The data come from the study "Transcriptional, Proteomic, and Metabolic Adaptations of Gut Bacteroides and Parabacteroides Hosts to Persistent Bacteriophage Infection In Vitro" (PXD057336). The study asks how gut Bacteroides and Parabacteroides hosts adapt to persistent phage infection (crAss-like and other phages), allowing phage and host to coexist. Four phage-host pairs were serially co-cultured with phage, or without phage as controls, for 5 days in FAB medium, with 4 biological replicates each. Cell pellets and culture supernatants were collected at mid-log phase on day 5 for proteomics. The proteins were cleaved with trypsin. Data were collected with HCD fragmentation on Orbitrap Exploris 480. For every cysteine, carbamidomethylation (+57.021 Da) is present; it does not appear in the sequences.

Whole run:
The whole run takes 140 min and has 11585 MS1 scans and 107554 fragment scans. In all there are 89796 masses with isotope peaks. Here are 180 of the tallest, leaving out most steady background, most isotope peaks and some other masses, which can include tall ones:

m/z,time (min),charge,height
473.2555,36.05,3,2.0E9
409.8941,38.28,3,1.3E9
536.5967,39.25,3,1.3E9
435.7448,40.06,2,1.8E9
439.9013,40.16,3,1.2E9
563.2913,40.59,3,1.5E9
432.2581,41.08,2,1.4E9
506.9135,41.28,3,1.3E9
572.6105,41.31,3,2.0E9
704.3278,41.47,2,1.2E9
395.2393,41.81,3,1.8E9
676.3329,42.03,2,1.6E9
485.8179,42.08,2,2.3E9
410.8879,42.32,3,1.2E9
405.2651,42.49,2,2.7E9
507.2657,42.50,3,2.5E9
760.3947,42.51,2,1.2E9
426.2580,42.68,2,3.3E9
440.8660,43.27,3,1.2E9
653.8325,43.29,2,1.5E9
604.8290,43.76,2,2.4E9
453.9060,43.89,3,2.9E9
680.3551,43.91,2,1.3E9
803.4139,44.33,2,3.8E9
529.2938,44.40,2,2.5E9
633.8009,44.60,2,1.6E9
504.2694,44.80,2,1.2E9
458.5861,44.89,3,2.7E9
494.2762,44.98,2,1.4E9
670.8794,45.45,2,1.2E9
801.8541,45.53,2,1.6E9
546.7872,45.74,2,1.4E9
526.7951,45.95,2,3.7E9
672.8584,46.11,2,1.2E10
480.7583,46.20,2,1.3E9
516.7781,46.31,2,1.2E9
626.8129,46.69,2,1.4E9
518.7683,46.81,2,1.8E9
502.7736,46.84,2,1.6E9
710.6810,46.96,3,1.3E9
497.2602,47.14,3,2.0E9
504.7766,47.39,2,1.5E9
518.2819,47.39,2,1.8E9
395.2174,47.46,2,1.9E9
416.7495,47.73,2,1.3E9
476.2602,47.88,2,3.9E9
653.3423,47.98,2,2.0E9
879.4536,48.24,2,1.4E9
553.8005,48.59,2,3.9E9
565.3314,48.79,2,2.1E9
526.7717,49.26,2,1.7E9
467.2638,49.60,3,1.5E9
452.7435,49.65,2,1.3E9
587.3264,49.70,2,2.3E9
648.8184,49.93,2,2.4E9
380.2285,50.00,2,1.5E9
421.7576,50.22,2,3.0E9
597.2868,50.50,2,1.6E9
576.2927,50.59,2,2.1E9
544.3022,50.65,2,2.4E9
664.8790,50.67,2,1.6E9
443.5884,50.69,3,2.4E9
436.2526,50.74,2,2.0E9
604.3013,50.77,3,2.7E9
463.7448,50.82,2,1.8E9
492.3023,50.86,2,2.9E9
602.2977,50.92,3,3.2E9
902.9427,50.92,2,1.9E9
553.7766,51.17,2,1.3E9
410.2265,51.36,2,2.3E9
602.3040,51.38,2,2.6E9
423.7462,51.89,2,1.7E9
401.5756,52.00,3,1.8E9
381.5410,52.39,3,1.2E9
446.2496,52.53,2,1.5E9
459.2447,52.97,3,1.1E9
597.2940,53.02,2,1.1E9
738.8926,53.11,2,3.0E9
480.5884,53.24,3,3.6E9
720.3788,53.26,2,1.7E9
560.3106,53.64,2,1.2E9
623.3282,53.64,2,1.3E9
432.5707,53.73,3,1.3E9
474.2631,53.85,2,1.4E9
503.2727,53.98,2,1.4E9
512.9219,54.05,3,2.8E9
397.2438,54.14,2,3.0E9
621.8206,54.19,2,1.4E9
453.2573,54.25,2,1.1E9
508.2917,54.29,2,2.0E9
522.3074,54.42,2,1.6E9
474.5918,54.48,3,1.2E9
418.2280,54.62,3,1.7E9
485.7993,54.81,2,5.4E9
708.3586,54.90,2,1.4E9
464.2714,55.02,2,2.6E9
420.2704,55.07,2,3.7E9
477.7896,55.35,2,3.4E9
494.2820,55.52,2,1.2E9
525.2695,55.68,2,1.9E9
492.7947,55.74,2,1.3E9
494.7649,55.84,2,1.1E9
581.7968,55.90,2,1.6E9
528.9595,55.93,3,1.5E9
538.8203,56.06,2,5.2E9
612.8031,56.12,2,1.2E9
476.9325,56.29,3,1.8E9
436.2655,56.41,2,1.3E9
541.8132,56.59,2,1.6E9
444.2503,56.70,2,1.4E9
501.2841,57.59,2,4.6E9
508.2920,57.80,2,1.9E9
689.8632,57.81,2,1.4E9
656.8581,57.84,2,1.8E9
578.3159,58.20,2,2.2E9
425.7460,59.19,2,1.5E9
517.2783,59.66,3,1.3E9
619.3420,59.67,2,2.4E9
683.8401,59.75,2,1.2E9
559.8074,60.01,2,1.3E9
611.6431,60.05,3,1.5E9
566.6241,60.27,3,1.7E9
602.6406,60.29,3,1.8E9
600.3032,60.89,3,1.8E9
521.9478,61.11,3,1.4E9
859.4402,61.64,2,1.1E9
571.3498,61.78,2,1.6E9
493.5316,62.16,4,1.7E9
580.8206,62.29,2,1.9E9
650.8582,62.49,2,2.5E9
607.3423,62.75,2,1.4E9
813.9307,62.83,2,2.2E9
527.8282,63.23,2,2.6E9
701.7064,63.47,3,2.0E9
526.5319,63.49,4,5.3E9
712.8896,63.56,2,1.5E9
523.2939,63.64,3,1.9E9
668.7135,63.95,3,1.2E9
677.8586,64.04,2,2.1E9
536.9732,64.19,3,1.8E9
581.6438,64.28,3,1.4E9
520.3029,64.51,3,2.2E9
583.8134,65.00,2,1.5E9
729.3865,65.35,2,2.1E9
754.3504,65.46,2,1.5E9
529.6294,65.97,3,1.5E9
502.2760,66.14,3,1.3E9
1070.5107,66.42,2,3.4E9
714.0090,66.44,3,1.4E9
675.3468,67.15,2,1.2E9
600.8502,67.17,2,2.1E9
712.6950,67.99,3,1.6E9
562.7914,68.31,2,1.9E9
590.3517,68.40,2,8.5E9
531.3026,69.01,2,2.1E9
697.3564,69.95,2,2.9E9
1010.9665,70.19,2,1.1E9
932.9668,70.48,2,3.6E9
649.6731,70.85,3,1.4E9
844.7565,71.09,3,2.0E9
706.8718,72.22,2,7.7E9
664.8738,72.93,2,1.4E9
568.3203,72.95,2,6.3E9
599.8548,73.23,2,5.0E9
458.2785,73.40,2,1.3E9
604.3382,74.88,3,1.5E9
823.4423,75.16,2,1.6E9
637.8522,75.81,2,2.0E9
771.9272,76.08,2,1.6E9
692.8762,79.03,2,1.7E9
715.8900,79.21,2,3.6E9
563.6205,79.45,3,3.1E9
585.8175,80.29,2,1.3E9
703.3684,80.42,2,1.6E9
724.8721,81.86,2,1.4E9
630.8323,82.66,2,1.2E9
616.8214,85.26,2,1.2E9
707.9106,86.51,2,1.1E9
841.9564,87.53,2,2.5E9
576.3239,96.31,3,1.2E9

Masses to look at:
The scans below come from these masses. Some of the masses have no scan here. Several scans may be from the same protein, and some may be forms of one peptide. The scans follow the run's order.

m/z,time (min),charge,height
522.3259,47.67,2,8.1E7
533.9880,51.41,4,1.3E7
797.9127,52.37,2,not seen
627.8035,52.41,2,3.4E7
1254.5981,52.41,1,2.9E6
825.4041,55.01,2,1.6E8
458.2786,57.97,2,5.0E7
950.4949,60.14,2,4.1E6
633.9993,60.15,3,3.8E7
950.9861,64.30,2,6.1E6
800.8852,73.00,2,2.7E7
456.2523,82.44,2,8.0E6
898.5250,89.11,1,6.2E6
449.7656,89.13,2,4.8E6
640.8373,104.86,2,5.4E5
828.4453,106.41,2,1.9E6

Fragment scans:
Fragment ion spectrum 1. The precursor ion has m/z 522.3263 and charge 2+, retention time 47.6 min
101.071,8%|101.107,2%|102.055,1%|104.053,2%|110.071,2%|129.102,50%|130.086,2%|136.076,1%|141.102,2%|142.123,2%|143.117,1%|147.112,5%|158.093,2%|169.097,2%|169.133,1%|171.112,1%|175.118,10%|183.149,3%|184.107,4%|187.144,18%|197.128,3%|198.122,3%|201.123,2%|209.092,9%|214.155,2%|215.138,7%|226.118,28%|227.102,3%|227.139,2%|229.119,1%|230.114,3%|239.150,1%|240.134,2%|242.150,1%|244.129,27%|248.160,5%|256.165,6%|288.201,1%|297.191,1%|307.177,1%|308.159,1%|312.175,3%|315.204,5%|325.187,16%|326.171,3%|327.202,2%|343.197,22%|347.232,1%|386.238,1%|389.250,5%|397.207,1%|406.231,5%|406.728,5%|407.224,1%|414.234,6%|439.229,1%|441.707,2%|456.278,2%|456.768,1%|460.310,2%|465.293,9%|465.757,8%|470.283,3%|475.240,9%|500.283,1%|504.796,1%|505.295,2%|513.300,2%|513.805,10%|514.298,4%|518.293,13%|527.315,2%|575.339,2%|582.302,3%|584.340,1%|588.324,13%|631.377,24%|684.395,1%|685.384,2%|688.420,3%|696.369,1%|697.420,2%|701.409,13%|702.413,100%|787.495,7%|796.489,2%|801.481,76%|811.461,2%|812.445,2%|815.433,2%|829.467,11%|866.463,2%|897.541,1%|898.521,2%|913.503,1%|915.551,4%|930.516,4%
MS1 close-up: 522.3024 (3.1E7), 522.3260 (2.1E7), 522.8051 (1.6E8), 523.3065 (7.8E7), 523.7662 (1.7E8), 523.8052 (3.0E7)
Explained peaks: immonium Q at 101.071, a1 at 101.107, y1-H2O at 129.102, y1-NH3 at 130.086, y1 at 147.112, b2-H2O at 239.150, b2-NH3 at 240.134, y2 at 248.160, y3 at 347.232, y4 at 460.310, precursor-NH3 2+ at 513.805, y5 at 575.339, b5 at 584.340, y6 at 688.420, b6 at 697.420, y7 at 787.495, b7 at 796.489, b8 at 897.541, y8-NH3 at 898.521, y8 at 915.551
Candidate peptides:
  KQVLDIVTK [fairly high]

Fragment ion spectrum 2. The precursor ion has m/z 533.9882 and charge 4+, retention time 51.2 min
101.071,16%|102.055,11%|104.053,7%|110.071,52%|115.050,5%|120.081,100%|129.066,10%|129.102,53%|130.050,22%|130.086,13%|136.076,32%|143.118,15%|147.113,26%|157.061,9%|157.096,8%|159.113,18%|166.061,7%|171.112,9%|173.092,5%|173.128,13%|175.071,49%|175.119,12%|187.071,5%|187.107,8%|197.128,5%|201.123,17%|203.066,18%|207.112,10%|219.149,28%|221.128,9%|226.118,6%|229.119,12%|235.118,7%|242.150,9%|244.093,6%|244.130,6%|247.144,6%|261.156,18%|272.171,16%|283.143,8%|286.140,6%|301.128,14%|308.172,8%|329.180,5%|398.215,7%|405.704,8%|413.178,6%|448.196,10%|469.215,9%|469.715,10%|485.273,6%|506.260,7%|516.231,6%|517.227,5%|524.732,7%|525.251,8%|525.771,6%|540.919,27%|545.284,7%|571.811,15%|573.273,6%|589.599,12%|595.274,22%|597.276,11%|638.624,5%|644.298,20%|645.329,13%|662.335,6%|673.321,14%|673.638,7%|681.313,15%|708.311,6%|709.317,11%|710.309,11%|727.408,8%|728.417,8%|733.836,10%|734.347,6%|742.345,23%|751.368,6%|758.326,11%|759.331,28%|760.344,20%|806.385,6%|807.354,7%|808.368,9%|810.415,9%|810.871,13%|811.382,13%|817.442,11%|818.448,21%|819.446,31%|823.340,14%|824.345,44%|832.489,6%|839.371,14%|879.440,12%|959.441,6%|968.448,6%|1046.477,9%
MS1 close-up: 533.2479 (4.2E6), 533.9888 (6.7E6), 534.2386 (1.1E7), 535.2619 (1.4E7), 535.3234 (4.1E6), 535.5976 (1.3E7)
Explained peaks: immonium Q at 101.071, immonium H at 110.071, immonium F at 120.081, y1-H2O at 129.102, y1-NH3 at 130.086, immonium Y at 136.076, y1 at 147.113, a2 at 175.071, b2 at 203.066, y2-NH3 at 244.130, y2 at 261.156, y3 at 398.215, y6 2+ at 405.704, internal-FYH at 448.196, y13 3+ at 540.919, y4 at 545.284, y14 3+ at 595.274, y10-NH3 2+ at 597.276, y15 3+ at 644.298, y11 2+ at 662.335, y12-NH3 2+ at 733.836, y12 2+ at 742.345, y13 2+ at 810.871
Candidate peptides:
  DSFYHCLQNSAHQFHNK [high]

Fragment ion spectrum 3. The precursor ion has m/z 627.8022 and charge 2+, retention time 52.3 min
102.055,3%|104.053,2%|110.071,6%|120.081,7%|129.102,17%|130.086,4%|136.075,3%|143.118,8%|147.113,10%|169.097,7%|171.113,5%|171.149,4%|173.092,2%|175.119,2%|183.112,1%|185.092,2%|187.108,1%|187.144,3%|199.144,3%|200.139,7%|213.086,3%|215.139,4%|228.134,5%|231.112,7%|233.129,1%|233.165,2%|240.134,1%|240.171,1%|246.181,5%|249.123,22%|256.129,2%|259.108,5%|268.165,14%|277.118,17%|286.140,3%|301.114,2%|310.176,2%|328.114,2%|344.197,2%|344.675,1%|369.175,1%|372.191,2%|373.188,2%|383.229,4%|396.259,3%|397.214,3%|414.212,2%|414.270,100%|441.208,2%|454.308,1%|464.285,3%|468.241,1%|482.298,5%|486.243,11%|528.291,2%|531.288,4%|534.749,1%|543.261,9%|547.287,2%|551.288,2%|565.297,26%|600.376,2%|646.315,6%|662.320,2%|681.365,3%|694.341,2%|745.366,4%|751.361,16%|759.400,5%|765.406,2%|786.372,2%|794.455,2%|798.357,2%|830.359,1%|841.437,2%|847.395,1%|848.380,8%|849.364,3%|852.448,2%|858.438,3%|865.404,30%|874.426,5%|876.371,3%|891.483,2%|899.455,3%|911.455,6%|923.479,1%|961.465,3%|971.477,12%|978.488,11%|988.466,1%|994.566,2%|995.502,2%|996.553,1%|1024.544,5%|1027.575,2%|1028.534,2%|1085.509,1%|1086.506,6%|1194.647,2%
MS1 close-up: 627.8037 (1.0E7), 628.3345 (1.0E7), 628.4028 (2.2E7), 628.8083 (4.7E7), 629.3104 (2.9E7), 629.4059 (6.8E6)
Explained peaks: a1 at 102.055, immonium F at 120.081, y1-H2O at 129.102, y1-NH3 at 130.086, immonium Y at 136.075, y1 at 147.113, a2 at 249.123, internal-PAS at 256.129, b2-H2O at 259.108, b2 at 277.118, internal-NGE at 301.114, y2 at 310.176, b3-H2O at 372.191, y4 at 468.241, b5-H2O at 543.261, y5-H2O at 547.287, y5 at 565.297, y6 at 694.341, y7 at 751.361, y8-H2O at 847.395, y8-NH3 at 848.380, y8 at 865.404, y9-NH3 at 961.465, y9 at 978.488
Candidate peptides:
  EFINGEPASYK [high]
Probable co-eluting peptide: AENERPTLIIGHTVM(+15.99)GK [z=3] - y5 at 551.288, y7 at 745.366, b8 at 911.455, b9 at 1024.544, b11 at 1194.647

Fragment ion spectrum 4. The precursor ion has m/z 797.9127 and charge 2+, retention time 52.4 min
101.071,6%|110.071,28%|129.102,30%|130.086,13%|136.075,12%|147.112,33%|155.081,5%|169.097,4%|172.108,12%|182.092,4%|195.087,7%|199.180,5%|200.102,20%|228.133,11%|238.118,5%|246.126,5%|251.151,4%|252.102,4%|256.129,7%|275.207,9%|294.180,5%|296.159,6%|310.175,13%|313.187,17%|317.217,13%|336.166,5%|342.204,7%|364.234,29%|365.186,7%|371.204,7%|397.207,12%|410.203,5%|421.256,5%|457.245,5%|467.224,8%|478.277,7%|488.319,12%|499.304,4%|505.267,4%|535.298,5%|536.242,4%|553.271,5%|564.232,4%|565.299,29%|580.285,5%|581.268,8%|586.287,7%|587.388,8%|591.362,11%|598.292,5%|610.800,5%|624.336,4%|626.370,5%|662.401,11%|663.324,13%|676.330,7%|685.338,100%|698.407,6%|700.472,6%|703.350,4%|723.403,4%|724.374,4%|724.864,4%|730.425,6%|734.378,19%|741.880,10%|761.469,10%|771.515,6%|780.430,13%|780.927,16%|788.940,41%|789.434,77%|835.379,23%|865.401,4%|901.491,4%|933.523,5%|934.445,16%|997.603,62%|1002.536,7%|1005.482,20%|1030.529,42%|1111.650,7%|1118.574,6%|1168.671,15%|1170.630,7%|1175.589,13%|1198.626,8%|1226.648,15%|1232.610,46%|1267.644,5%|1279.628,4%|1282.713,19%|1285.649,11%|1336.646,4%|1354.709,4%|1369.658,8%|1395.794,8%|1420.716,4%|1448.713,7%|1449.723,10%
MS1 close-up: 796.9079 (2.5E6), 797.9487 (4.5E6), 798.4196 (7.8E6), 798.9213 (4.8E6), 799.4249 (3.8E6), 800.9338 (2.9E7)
Against scan 3, this peptide measures about 340.22 Da heavier. Recurring here: scan 3's y1, y2, y5 and y8.
Explained peaks: y1-H2O at 129.102, y1-NH3 at 130.086, immonium Y at 136.075, y1 at 147.112, y2 at 310.175, y3 at 397.207, y5 at 565.299, y6-H2O at 676.330, b13 2+ at 724.864, b6 at 730.425, y8 at 865.401, b8 at 901.491, a9 at 1002.536, b9 at 1030.529, a11 at 1170.630, b11 at 1198.626, b12-H2O at 1267.644, b12 at 1285.649, a13 at 1420.716, b13 at 1448.713
Candidate peptides:
  AIREFINGEPASYK [fairly high]
Probable co-eluting peptide: ILHGGLAVGDSGSDGIK [z=2] - y3 at 317.217, b3 at 364.234, b4 at 421.256, b5 at 478.277, b6 at 591.362, b7 at 662.401, b8 at 761.469, y9 at 835.379, y10 at 934.445, y11 at 1005.482, y13 at 1175.589, y14 at 1232.610, b14 at 1279.628, b15 at 1336.646, b16 at 1449.723

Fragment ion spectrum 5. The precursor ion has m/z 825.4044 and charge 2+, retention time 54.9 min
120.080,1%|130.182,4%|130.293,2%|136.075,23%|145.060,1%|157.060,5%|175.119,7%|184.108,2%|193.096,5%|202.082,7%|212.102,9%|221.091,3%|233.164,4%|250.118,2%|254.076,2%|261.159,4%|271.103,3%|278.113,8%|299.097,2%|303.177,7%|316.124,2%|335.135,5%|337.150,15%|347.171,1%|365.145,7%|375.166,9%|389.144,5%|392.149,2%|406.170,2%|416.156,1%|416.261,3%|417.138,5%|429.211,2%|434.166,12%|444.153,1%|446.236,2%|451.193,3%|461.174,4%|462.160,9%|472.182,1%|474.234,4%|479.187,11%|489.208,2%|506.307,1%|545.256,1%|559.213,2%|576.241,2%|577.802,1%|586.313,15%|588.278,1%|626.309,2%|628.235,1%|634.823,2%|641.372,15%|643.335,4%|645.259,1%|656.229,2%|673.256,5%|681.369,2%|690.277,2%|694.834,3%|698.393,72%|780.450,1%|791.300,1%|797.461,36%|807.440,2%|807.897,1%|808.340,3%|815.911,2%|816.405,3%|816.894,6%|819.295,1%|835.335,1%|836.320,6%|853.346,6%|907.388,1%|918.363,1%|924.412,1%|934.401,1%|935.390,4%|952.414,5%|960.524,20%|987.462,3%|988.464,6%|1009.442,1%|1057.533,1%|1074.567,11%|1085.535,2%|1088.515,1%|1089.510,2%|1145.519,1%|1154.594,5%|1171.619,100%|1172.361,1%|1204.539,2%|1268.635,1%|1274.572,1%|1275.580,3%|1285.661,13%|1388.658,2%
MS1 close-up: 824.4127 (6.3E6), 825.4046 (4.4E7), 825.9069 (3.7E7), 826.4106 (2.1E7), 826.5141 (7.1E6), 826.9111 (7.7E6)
Explained peaks: immonium Y at 136.075, b2 at 145.060, y1 at 175.119, internal-NP-CO at 184.108, internal-GY-CO at 193.096, b3 at 202.082, internal-NP at 212.102, internal-GY at 221.091, internal-YN-CO at 250.118, internal-YN at 278.113, y2 at 303.177, internal-GYN at 335.135, a4 at 337.150, b4 at 365.145, internal-YNP at 375.166, y3 at 416.261, a5 at 451.193, b5-H2O at 461.174, b5-NH3 at 462.160, internal-PNYV at 474.234, b5 at 479.187, internal-YNPN at 489.208, b6-NH3 at 559.213, b6 at 576.241, y10-NH3 2+ at 577.802, y10 2+ at 586.313, y11-NH3 2+ at 634.823, y5 at 641.372, y11 2+ at 643.335, b7-NH3 at 673.256, y6-NH3 at 681.369, b7 at 690.277, y6 at 698.393, y7 at 797.461, precursor-H2O 2+ at 816.405, precursor-NH3 2+ at 816.894, b8-H2O at 835.335, b8-NH3 at 836.320, b8 at 853.346, a9 at 924.412, b9-H2O at 934.401, b9-NH3 at 935.390, b9 at 952.414, y8 at 960.524, b10 at 1009.442, y9-NH3 at 1057.533, y9 at 1074.567, y10-NH3 at 1154.594, y10 at 1171.619, y11-NH3 at 1268.635, y11 at 1285.661
Candidate peptides:
  SGGYNPNYVGPQIQR [high]

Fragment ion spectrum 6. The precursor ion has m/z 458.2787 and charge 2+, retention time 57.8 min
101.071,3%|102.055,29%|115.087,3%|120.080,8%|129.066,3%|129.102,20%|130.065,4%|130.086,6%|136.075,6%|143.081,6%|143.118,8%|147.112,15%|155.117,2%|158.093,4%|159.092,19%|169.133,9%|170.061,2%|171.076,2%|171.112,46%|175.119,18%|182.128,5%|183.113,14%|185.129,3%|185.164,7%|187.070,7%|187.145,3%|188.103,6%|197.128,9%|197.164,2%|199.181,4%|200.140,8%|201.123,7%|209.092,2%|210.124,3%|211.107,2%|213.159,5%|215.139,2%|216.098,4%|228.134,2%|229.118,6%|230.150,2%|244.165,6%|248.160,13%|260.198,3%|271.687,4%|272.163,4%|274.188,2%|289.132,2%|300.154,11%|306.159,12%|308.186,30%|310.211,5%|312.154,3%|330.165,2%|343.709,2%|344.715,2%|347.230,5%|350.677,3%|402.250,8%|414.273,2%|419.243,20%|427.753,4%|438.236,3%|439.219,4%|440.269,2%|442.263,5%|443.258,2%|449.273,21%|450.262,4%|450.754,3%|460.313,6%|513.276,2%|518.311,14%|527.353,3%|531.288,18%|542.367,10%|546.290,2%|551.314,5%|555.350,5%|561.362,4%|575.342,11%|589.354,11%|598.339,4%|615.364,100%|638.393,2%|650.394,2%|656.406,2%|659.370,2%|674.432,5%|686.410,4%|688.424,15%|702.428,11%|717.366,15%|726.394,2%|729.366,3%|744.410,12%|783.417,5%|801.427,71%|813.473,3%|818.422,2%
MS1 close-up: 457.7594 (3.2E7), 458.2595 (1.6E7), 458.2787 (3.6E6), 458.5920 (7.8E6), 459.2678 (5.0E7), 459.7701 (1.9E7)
Compared with scan 1, the neutral mass is about 128.10 Da lighter. Recurring here: that scan's y1, y2, y3, y4, y5 and y6.
Explained peaks: a1 at 101.071, y1-H2O at 129.102, y1-NH3 at 130.086, y1 at 147.112, a2 at 200.140, b2-H2O at 210.124, b2-NH3 at 211.107, b2 at 228.134, y2-H2O at 230.150, y2 at 248.160, y6 2+ at 344.715, y3 at 347.230, b4-H2O at 438.236, b4-NH3 at 439.219, precursor-H2O 2+ at 449.273, y4 at 460.313, b5-H2O at 551.314, y5 at 575.342, y6 at 688.424
Candidate peptides:
  QVLDIVTK [high]
Probable co-eluting peptide: IGEPVLMR [z=2] - b2 at 171.112, y1 at 175.119, b3 at 300.154, y2 at 306.159, y3 at 419.243, y4 at 518.311, y5 at 615.364, y6 at 744.410, y7 at 801.427

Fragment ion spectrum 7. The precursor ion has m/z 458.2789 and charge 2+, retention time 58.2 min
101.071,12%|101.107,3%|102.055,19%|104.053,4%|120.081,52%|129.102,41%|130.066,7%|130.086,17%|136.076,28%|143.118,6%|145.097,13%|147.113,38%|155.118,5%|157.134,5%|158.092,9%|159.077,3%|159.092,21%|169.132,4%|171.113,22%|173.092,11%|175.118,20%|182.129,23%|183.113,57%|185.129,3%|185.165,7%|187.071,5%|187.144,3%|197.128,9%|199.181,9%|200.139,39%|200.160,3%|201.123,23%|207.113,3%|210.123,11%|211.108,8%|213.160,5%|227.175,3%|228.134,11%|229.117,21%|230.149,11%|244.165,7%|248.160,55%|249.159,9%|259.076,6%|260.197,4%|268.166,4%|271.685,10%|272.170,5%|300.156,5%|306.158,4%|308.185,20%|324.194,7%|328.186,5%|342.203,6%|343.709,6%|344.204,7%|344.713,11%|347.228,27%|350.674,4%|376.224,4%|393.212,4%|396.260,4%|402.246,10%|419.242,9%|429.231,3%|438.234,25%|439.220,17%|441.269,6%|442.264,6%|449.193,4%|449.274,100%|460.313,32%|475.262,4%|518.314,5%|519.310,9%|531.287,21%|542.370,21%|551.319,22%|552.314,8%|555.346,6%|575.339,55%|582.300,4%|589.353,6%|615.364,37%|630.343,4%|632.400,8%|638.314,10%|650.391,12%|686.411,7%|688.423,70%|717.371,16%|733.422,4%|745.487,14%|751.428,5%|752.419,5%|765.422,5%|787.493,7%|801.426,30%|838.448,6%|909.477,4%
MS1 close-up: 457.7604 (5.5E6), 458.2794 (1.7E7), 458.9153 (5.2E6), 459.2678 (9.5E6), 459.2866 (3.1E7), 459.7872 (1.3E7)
Same precursor as scan 6 and at about the same time. The peaks in common include scan 6's b2, y1, y2, y3, y4, y5, y6 and y6 2+.
Explained peaks: a1 at 101.071, immonium K at 101.107, y1-H2O at 129.102, y1-NH3 at 130.086, y1 at 147.113, internal-VT-H2O at 183.113, internal-VL-CO at 185.165, a2 at 200.139, internal-VT at 201.123, b2-H2O at 210.123, b2-NH3 at 211.108, internal-VL at 213.160, b2 at 228.134, internal-LD at 229.117, y2-H2O at 230.149, y2 at 248.160, b3-NH3 at 324.194, internal-VLD at 328.186, internal-LDI at 342.203, y6 2+ at 344.713, y3 at 347.228, internal-DIVT at 429.231, b4-H2O at 438.234, b4-NH3 at 439.220, internal-VLDI at 441.269, precursor-H2O 2+ at 449.274, y4 at 460.313, b5-H2O at 551.319, y5 at 575.339, b6-H2O at 650.391, y6 at 688.423, b7-H2O at 751.428, b7-NH3 at 752.419, y7 at 787.493
Candidate peptides:
  QVLDIVTK [high]
Probable co-eluting peptide: IGEPVLMR [z=2] - b2 at 171.113, y1 at 175.118, b3 at 300.156, y2 at 306.158, y3 at 419.242, y4 at 518.314, y5 at 615.364, y7 at 801.426

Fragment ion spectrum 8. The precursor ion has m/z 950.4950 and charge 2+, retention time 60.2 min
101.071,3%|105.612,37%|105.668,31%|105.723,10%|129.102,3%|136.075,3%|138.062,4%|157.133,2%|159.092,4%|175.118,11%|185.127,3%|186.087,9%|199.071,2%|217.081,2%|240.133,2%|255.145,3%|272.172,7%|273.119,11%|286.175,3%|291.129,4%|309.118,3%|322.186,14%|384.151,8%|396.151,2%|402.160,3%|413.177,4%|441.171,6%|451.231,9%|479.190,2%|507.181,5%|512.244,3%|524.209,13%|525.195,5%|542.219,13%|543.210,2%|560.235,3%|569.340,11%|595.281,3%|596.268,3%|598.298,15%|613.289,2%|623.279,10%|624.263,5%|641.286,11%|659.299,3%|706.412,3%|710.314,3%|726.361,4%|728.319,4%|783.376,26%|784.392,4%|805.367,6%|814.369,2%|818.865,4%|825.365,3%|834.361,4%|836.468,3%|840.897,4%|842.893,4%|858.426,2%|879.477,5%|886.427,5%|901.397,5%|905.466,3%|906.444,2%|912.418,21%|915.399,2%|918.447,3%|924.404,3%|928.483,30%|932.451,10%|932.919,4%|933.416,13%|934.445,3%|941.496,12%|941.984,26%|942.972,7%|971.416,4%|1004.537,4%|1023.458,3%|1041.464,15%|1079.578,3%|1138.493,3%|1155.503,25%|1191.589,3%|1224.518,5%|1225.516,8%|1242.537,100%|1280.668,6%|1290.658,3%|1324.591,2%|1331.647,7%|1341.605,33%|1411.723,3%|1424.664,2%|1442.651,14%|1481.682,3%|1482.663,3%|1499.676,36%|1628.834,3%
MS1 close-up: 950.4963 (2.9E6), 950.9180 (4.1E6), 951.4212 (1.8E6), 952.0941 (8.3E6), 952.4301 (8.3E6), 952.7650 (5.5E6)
Explained peaks: a2 at 157.133, immonium W at 159.092, y1 at 175.118, b2 at 185.127, y2-NH3 at 255.145, y2 at 272.172, b3 at 286.175, y5 at 569.340, y15 2+ at 858.426, y8-NH3 at 879.477, precursor-H2O 2+ at 941.496, precursor-NH3 2+ at 941.984, y10-NH3 at 1079.578, y12-NH3 at 1280.668, b12 at 1331.647, y13-NH3 at 1411.723, b15 at 1628.834
Candidate peptides:
  AITWMNSTVNGRPVTPR [fairly high]
Probable co-eluting peptide: ESGQGTVSNEEGQFEFR [z=2] - b2 at 217.081, y2 at 322.186, b4 at 402.160, y3 at 451.231, y4 at 598.298, b7 at 659.299, y6 at 783.376, y7 at 912.418, y8 at 1041.464, y9 at 1155.503, y10 at 1242.537, y11 at 1341.605, y12 at 1442.651, y13 at 1499.676

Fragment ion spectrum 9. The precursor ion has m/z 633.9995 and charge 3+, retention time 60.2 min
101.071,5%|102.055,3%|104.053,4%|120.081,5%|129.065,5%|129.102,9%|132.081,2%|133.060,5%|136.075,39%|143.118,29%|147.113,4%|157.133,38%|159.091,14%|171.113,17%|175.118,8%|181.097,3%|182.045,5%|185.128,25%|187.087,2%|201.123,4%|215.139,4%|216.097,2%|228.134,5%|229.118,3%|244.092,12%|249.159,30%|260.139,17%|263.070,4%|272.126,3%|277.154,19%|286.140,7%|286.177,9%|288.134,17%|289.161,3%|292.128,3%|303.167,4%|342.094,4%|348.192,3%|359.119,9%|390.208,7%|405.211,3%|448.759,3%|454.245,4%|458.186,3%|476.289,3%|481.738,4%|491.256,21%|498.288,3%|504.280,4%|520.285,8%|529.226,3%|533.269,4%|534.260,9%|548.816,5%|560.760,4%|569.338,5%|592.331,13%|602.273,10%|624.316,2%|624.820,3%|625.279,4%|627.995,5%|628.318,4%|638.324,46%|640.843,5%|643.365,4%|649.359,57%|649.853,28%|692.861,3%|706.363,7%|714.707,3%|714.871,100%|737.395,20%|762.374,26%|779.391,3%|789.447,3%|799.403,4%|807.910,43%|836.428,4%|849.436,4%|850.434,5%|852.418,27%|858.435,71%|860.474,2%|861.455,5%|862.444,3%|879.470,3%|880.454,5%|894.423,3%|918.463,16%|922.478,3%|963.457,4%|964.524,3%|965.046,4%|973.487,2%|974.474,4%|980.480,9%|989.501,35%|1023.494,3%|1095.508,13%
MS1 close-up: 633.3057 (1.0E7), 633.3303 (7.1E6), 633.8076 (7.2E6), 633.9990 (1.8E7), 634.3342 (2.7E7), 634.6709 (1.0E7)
Same neutral mass as scan 8, at another charge and at about the same time. The peaks in common include scan 8's b2, b3, y1, y5 and y15 2+.
Explained peaks: immonium M at 104.053, a2 at 157.133, immonium W at 159.091, y1 at 175.118, b2 at 185.128, y4-NH3 2+ at 228.134, b3 at 286.177, y8 2+ at 448.759, b4-H2O at 454.245, y9 2+ at 498.288, y10 2+ at 548.816, y5 at 569.338, y11 2+ at 592.331, precursor-H2O 3+ at 627.995, precursor-NH3 3+ at 628.318, y12-NH3 2+ at 640.843, y12 2+ at 649.359, y13-NH3 2+ at 706.363, y13 2+ at 714.871, y14-NH3 2+ at 799.403, y14 2+ at 807.910, y15-H2O 2+ at 849.436, y15 2+ at 858.435, y8-NH3 at 879.470
Candidate peptides:
  AITWMNSTVNGRPVTPR [high]
Probable co-eluting peptide: GLDQDVFTTNR [z=2] - b2 at 171.113, b3 at 286.140, y2 at 289.161, y3 at 390.208, y4 at 491.256, b5 at 529.226, y5 at 638.324, y6 at 737.395, y7 at 852.418, y8 at 980.480, y9 at 1095.508

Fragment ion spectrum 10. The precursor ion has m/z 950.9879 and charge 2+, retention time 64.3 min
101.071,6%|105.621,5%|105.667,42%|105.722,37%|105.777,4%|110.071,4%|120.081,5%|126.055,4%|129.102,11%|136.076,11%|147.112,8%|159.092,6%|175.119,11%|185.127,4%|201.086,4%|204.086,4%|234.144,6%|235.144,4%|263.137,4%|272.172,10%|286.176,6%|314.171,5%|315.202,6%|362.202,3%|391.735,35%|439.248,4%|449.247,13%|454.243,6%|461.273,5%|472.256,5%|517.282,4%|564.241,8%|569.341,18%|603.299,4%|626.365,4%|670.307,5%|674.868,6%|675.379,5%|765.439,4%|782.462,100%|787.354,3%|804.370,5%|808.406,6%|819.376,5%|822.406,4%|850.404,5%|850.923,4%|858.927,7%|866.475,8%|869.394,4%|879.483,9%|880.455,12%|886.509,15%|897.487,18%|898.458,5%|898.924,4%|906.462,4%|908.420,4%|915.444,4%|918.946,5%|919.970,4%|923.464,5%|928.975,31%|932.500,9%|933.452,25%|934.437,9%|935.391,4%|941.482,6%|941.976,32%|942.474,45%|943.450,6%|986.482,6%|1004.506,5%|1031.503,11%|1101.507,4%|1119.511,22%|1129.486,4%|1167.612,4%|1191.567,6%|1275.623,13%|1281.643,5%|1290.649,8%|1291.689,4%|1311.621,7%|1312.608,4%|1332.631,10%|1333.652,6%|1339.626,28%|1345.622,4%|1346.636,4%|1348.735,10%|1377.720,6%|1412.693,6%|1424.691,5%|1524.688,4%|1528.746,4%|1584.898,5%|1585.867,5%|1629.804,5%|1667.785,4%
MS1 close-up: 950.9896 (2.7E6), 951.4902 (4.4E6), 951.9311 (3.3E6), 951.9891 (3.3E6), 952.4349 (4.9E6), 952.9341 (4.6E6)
Compared with scan 9, this peptide measures about 0.98 Da heavier. Recurring here: that scan's b2, b3, y1 and y5. Moved by the same mass, divided by the ion's charge: that scan's y8 2+ to 449.247, y14 2+ to 808.406, y15 2+ to 858.927.
Explained peaks: immonium W at 159.092, y1 at 175.119, b2 at 185.127, y2 at 272.172, b3 at 286.176, y8 2+ at 449.247, b4-H2O at 454.243, b4 at 472.256, y5 at 569.341, b5 at 603.299, y7-NH3 at 765.439, y7 at 782.462, b7-NH3 at 787.354, b7 at 804.370, y14 2+ at 808.406, y15-NH3 2+ at 850.404, y15 2+ at 858.927, y8-H2O at 879.483, y8-NH3 at 880.455, y8 at 897.487, y16-H2O 2+ at 906.462, precursor-H2O 2+ at 941.976, precursor-NH3 2+ at 942.474, b9-H2O at 986.482, b10-H2O at 1101.507, b10 at 1119.511, y11-NH3 at 1167.612, y12-NH3 at 1281.643, b12 at 1332.631, y13-NH3 at 1412.693, b14 at 1528.746, b15 at 1629.804
Candidate peptides:
  AITWMNSTVN(+0.98)GRPVTPR [high]

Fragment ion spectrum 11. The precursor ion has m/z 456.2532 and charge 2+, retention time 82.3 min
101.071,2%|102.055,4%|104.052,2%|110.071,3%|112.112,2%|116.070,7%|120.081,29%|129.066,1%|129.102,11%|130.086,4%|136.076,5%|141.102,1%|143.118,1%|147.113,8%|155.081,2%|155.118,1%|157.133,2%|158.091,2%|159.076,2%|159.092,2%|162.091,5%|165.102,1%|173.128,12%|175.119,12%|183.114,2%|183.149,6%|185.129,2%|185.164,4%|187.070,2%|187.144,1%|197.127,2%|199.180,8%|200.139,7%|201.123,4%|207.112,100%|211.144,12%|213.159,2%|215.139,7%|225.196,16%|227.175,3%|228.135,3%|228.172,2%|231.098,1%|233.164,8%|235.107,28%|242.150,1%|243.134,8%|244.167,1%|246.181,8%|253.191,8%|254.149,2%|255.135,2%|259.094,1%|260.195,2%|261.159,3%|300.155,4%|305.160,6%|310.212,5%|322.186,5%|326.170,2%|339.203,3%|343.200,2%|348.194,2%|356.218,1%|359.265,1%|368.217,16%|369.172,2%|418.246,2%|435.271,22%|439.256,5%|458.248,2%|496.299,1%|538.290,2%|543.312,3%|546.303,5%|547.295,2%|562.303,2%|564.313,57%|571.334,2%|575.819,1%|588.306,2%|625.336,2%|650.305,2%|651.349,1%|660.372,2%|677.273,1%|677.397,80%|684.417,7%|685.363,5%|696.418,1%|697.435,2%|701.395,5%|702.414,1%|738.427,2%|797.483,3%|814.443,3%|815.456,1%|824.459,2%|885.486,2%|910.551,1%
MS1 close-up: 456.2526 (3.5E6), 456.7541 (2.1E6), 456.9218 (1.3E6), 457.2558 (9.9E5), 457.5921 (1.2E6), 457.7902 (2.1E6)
Explained peaks: immonium E at 102.055, immonium F at 120.081, y1-NH3 at 158.091, y1 at 175.119, a2 at 207.112, internal-IE-CO at 215.139, internal-FI-CO at 233.164, b2 at 235.107, internal-IE at 243.134, internal-FI at 261.159, y2-NH3 at 305.160, y2 at 322.186, y5 2+ at 339.203, b3 at 348.194, internal-IEI at 356.218, y3-NH3 at 418.246, y3 at 435.271, y4-H2O at 546.303, y4 at 564.313, y5-NH3 at 660.372, y5 at 677.397, y6 at 824.459
Candidate peptides:
  SFIEIFR [high]

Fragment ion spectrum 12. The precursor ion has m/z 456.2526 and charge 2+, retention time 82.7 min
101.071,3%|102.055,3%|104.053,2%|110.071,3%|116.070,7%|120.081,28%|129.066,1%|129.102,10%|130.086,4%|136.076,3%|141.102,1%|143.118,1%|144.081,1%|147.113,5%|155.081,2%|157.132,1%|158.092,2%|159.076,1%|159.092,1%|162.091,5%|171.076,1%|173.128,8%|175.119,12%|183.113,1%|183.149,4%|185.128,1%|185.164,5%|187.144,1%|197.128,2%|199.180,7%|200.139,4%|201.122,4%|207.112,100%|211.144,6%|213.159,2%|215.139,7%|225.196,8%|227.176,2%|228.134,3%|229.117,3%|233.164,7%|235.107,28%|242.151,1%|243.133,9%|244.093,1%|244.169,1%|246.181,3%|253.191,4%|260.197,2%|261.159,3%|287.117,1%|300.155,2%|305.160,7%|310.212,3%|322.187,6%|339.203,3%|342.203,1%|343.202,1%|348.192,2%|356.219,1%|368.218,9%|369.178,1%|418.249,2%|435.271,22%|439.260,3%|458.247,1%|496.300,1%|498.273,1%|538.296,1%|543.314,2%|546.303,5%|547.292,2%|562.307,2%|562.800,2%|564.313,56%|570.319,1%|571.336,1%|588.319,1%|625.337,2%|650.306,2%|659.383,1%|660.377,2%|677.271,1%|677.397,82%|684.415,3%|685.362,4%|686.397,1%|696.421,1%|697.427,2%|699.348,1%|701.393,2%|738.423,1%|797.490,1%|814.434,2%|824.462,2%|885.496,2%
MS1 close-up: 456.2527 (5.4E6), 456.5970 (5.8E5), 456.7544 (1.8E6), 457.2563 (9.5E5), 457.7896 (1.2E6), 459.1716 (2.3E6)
Same precursor as scan 11 and at about the same time. Shared peaks include that scan's b3, y1, y2, y3, y4, y5, y5 2+ and y6.
Explained peaks: immonium E at 102.055, immonium F at 120.081, y1-NH3 at 158.092, y1 at 175.119, a2 at 207.112, internal-IE-CO at 215.139, internal-FI-CO at 233.164, b2 at 235.107, internal-IE at 243.133, internal-FI at 261.159, y2-NH3 at 305.160, y2 at 322.187, y5 2+ at 339.203, b3 at 348.192, internal-IEI at 356.219, y3 at 435.271, y4-H2O at 546.303, y4-NH3 at 547.292, y4 at 564.313, y5-H2O at 659.383, y5-NH3 at 660.377, y5 at 677.397, y6 at 824.462
Candidate peptides:
  SFIEIFR [high]

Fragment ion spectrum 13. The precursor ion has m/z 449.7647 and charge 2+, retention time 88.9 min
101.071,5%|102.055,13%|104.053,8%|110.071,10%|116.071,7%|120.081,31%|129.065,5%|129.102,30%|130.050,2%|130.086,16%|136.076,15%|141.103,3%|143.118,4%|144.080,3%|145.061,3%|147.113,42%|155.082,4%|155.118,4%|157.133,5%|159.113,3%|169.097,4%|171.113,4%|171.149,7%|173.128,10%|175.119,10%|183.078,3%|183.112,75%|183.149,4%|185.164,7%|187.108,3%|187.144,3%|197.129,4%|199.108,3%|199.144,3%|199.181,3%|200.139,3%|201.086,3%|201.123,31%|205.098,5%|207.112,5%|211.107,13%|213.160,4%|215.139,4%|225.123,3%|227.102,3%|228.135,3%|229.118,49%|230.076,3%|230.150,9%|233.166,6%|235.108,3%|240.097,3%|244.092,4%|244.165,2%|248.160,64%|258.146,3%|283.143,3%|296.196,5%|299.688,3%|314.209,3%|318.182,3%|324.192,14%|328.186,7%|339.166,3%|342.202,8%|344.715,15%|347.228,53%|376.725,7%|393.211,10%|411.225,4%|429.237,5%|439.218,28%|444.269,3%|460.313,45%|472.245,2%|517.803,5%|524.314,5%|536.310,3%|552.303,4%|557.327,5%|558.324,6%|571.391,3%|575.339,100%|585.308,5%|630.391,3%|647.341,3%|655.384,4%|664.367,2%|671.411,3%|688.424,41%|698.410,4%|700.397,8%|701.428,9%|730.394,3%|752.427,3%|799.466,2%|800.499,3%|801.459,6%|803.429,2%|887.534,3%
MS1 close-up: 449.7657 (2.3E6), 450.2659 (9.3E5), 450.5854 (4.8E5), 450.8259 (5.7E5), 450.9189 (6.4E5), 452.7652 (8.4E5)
Against scan 6, the neutral mass is about 17.03 Da lighter. The peaks in common include that scan's y1, y2, y3, y4, y5, y6 and y6 2+. Moved by the same mass: scan 6's b2 to 211.107.
Explained peaks: immonium Q at 101.071, y1-H2O at 129.102, y1-NH3 at 130.086, y1 at 147.113, internal-VT-CO at 173.128, a2 at 183.112, internal-VL-CO at 185.164, internal-VT at 201.123, b2 at 211.107, internal-VL at 213.160, internal-LD at 229.118, y2-H2O at 230.150, y2 at 248.160, a3 at 296.196, internal-IVT at 314.209, b3 at 324.192, internal-VLD at 328.186, internal-LDI at 342.202, y6 2+ at 344.715, y3 at 347.228, a4 at 411.225, internal-DIVT at 429.237, b4 at 439.218, y4 at 460.313, b5 at 552.303, y5-H2O at 557.327, y5 at 575.339, y6 at 688.424
Candidate peptides:
  (-17.03)-QVLDIVTK [high]

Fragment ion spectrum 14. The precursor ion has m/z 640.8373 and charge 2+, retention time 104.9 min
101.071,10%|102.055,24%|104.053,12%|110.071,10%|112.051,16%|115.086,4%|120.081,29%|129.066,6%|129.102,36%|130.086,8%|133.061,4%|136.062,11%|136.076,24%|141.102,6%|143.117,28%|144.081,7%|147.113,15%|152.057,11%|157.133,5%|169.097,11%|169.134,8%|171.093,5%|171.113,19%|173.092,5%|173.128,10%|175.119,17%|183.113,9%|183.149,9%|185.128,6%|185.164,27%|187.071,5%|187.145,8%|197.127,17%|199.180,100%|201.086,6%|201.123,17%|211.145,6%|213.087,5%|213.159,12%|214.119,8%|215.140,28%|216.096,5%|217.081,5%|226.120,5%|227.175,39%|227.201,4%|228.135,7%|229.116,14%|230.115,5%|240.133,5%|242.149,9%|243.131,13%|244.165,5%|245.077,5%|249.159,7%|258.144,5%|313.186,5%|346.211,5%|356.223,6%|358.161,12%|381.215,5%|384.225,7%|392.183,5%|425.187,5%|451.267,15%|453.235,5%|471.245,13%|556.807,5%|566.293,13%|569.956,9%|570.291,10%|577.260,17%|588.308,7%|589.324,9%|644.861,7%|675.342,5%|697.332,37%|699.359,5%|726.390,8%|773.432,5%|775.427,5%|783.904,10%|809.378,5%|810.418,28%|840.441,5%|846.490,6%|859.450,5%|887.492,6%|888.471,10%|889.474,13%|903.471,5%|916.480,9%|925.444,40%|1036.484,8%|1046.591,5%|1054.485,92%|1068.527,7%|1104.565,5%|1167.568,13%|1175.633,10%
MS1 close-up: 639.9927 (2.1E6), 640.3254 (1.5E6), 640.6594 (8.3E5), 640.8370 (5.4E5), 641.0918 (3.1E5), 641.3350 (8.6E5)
Explained peaks: immonium E at 102.055, immonium M at 104.053, immonium Y at 136.076, y1 at 175.119, a2 at 199.180, b2 at 227.175, internal-LED at 358.161, internal-DYI at 392.183, y3 at 451.267, b4-H2O at 453.235, b4 at 471.245, y4 at 566.293, y5 at 697.332, y6 at 810.418, y7 at 925.444, y8-H2O at 1036.484, y8 at 1054.485, y9 at 1167.568
Candidate peptides:
  LLEDIMDYIR [fairly high]
Probable co-eluting peptide: AVAAAVAEMSQDAIAELEK [z=3] - y1 at 147.113, b2 at 171.113, b3 at 242.149, b4 at 313.186, b5 at 384.225, y8 at 888.471

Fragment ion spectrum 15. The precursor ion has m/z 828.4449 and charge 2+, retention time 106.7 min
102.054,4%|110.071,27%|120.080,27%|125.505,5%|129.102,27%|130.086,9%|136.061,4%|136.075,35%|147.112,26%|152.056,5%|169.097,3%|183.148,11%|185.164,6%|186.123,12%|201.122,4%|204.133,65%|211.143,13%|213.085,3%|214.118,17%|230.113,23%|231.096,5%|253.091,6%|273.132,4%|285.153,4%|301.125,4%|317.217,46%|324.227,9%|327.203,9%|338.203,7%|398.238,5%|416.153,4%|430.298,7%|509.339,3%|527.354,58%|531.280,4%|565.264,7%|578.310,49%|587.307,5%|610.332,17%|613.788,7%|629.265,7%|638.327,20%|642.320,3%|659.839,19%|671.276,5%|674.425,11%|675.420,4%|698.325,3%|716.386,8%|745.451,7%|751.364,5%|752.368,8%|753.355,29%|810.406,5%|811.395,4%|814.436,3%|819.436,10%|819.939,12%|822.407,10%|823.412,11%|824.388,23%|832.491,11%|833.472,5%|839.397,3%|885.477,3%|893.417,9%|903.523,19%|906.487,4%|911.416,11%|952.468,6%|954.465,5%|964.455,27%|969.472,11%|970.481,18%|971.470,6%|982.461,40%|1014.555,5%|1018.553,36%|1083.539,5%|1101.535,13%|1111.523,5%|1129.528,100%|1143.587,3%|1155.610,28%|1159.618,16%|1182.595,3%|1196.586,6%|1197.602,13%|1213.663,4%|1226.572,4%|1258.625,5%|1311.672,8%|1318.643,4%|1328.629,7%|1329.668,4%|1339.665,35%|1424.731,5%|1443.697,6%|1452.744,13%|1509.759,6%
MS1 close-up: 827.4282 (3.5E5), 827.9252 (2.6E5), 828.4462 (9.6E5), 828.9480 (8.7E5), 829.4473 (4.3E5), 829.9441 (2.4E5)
Explained peaks: nothing assigned
Candidate peptides: none found

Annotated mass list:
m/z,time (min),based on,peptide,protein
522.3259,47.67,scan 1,KQVLDIVTK,4-alpha-glucanotransferase (A0AAQ0LM01)
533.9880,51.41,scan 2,DSFYHCLQNSAHQFHNK,4-alpha-glucanotransferase (A0AAQ0LM01)
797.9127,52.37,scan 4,AIREFINGEPASYK,4-alpha-glucanotransferase (A0AAQ0LM01)
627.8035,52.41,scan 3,EFINGEPASYK,4-alpha-glucanotransferase (A0AAQ0LM01)
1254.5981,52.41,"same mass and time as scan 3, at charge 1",EFINGEPASYK,4-alpha-glucanotransferase (A0AAQ0LM01)
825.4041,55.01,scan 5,SGGYNPNYVGPQIQR,4-alpha-glucanotransferase (A0AAQ0LM01)
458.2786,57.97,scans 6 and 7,QVLDIVTK,4-alpha-glucanotransferase (A0AAQ0LM01)
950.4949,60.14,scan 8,AITWMNSTVNGRPVTPR,4-alpha-glucanotransferase (A0AAQ0LM01)
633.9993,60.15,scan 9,AITWMNSTVNGRPVTPR,4-alpha-glucanotransferase (A0AAQ0LM01)
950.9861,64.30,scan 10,AITWMNSTVN(+0.98)GRPVTPR,4-alpha-glucanotransferase (A0AAQ0LM01)
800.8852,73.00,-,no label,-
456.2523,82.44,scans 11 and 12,SFIEIFR,4-alpha-glucanotransferase (A0AAQ0LM01)
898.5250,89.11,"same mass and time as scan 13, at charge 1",(-17.03)-QVLDIVTK,4-alpha-glucanotransferase (A0AAQ0LM01)
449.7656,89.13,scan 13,(-17.03)-QVLDIVTK,4-alpha-glucanotransferase (A0AAQ0LM01)
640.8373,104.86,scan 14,LLEDIMDYIR,4-alpha-glucanotransferase (A0AAQ0LM01)
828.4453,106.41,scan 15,no label,-

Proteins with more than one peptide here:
- Scans 1, 2, 3, 4, 5, 6, 7, 8, 9, 10, 11, 12, 13 and 14: 9 peptides of 4-alpha-glucanotransferase (DWX27_15065, A0AAQ0LM01, Bacteroides intestinalis). These scans cover residues 269-285, 333-346, 382-391, 414-430, 474-480, 520-528 and 543-557 of its 646 residues.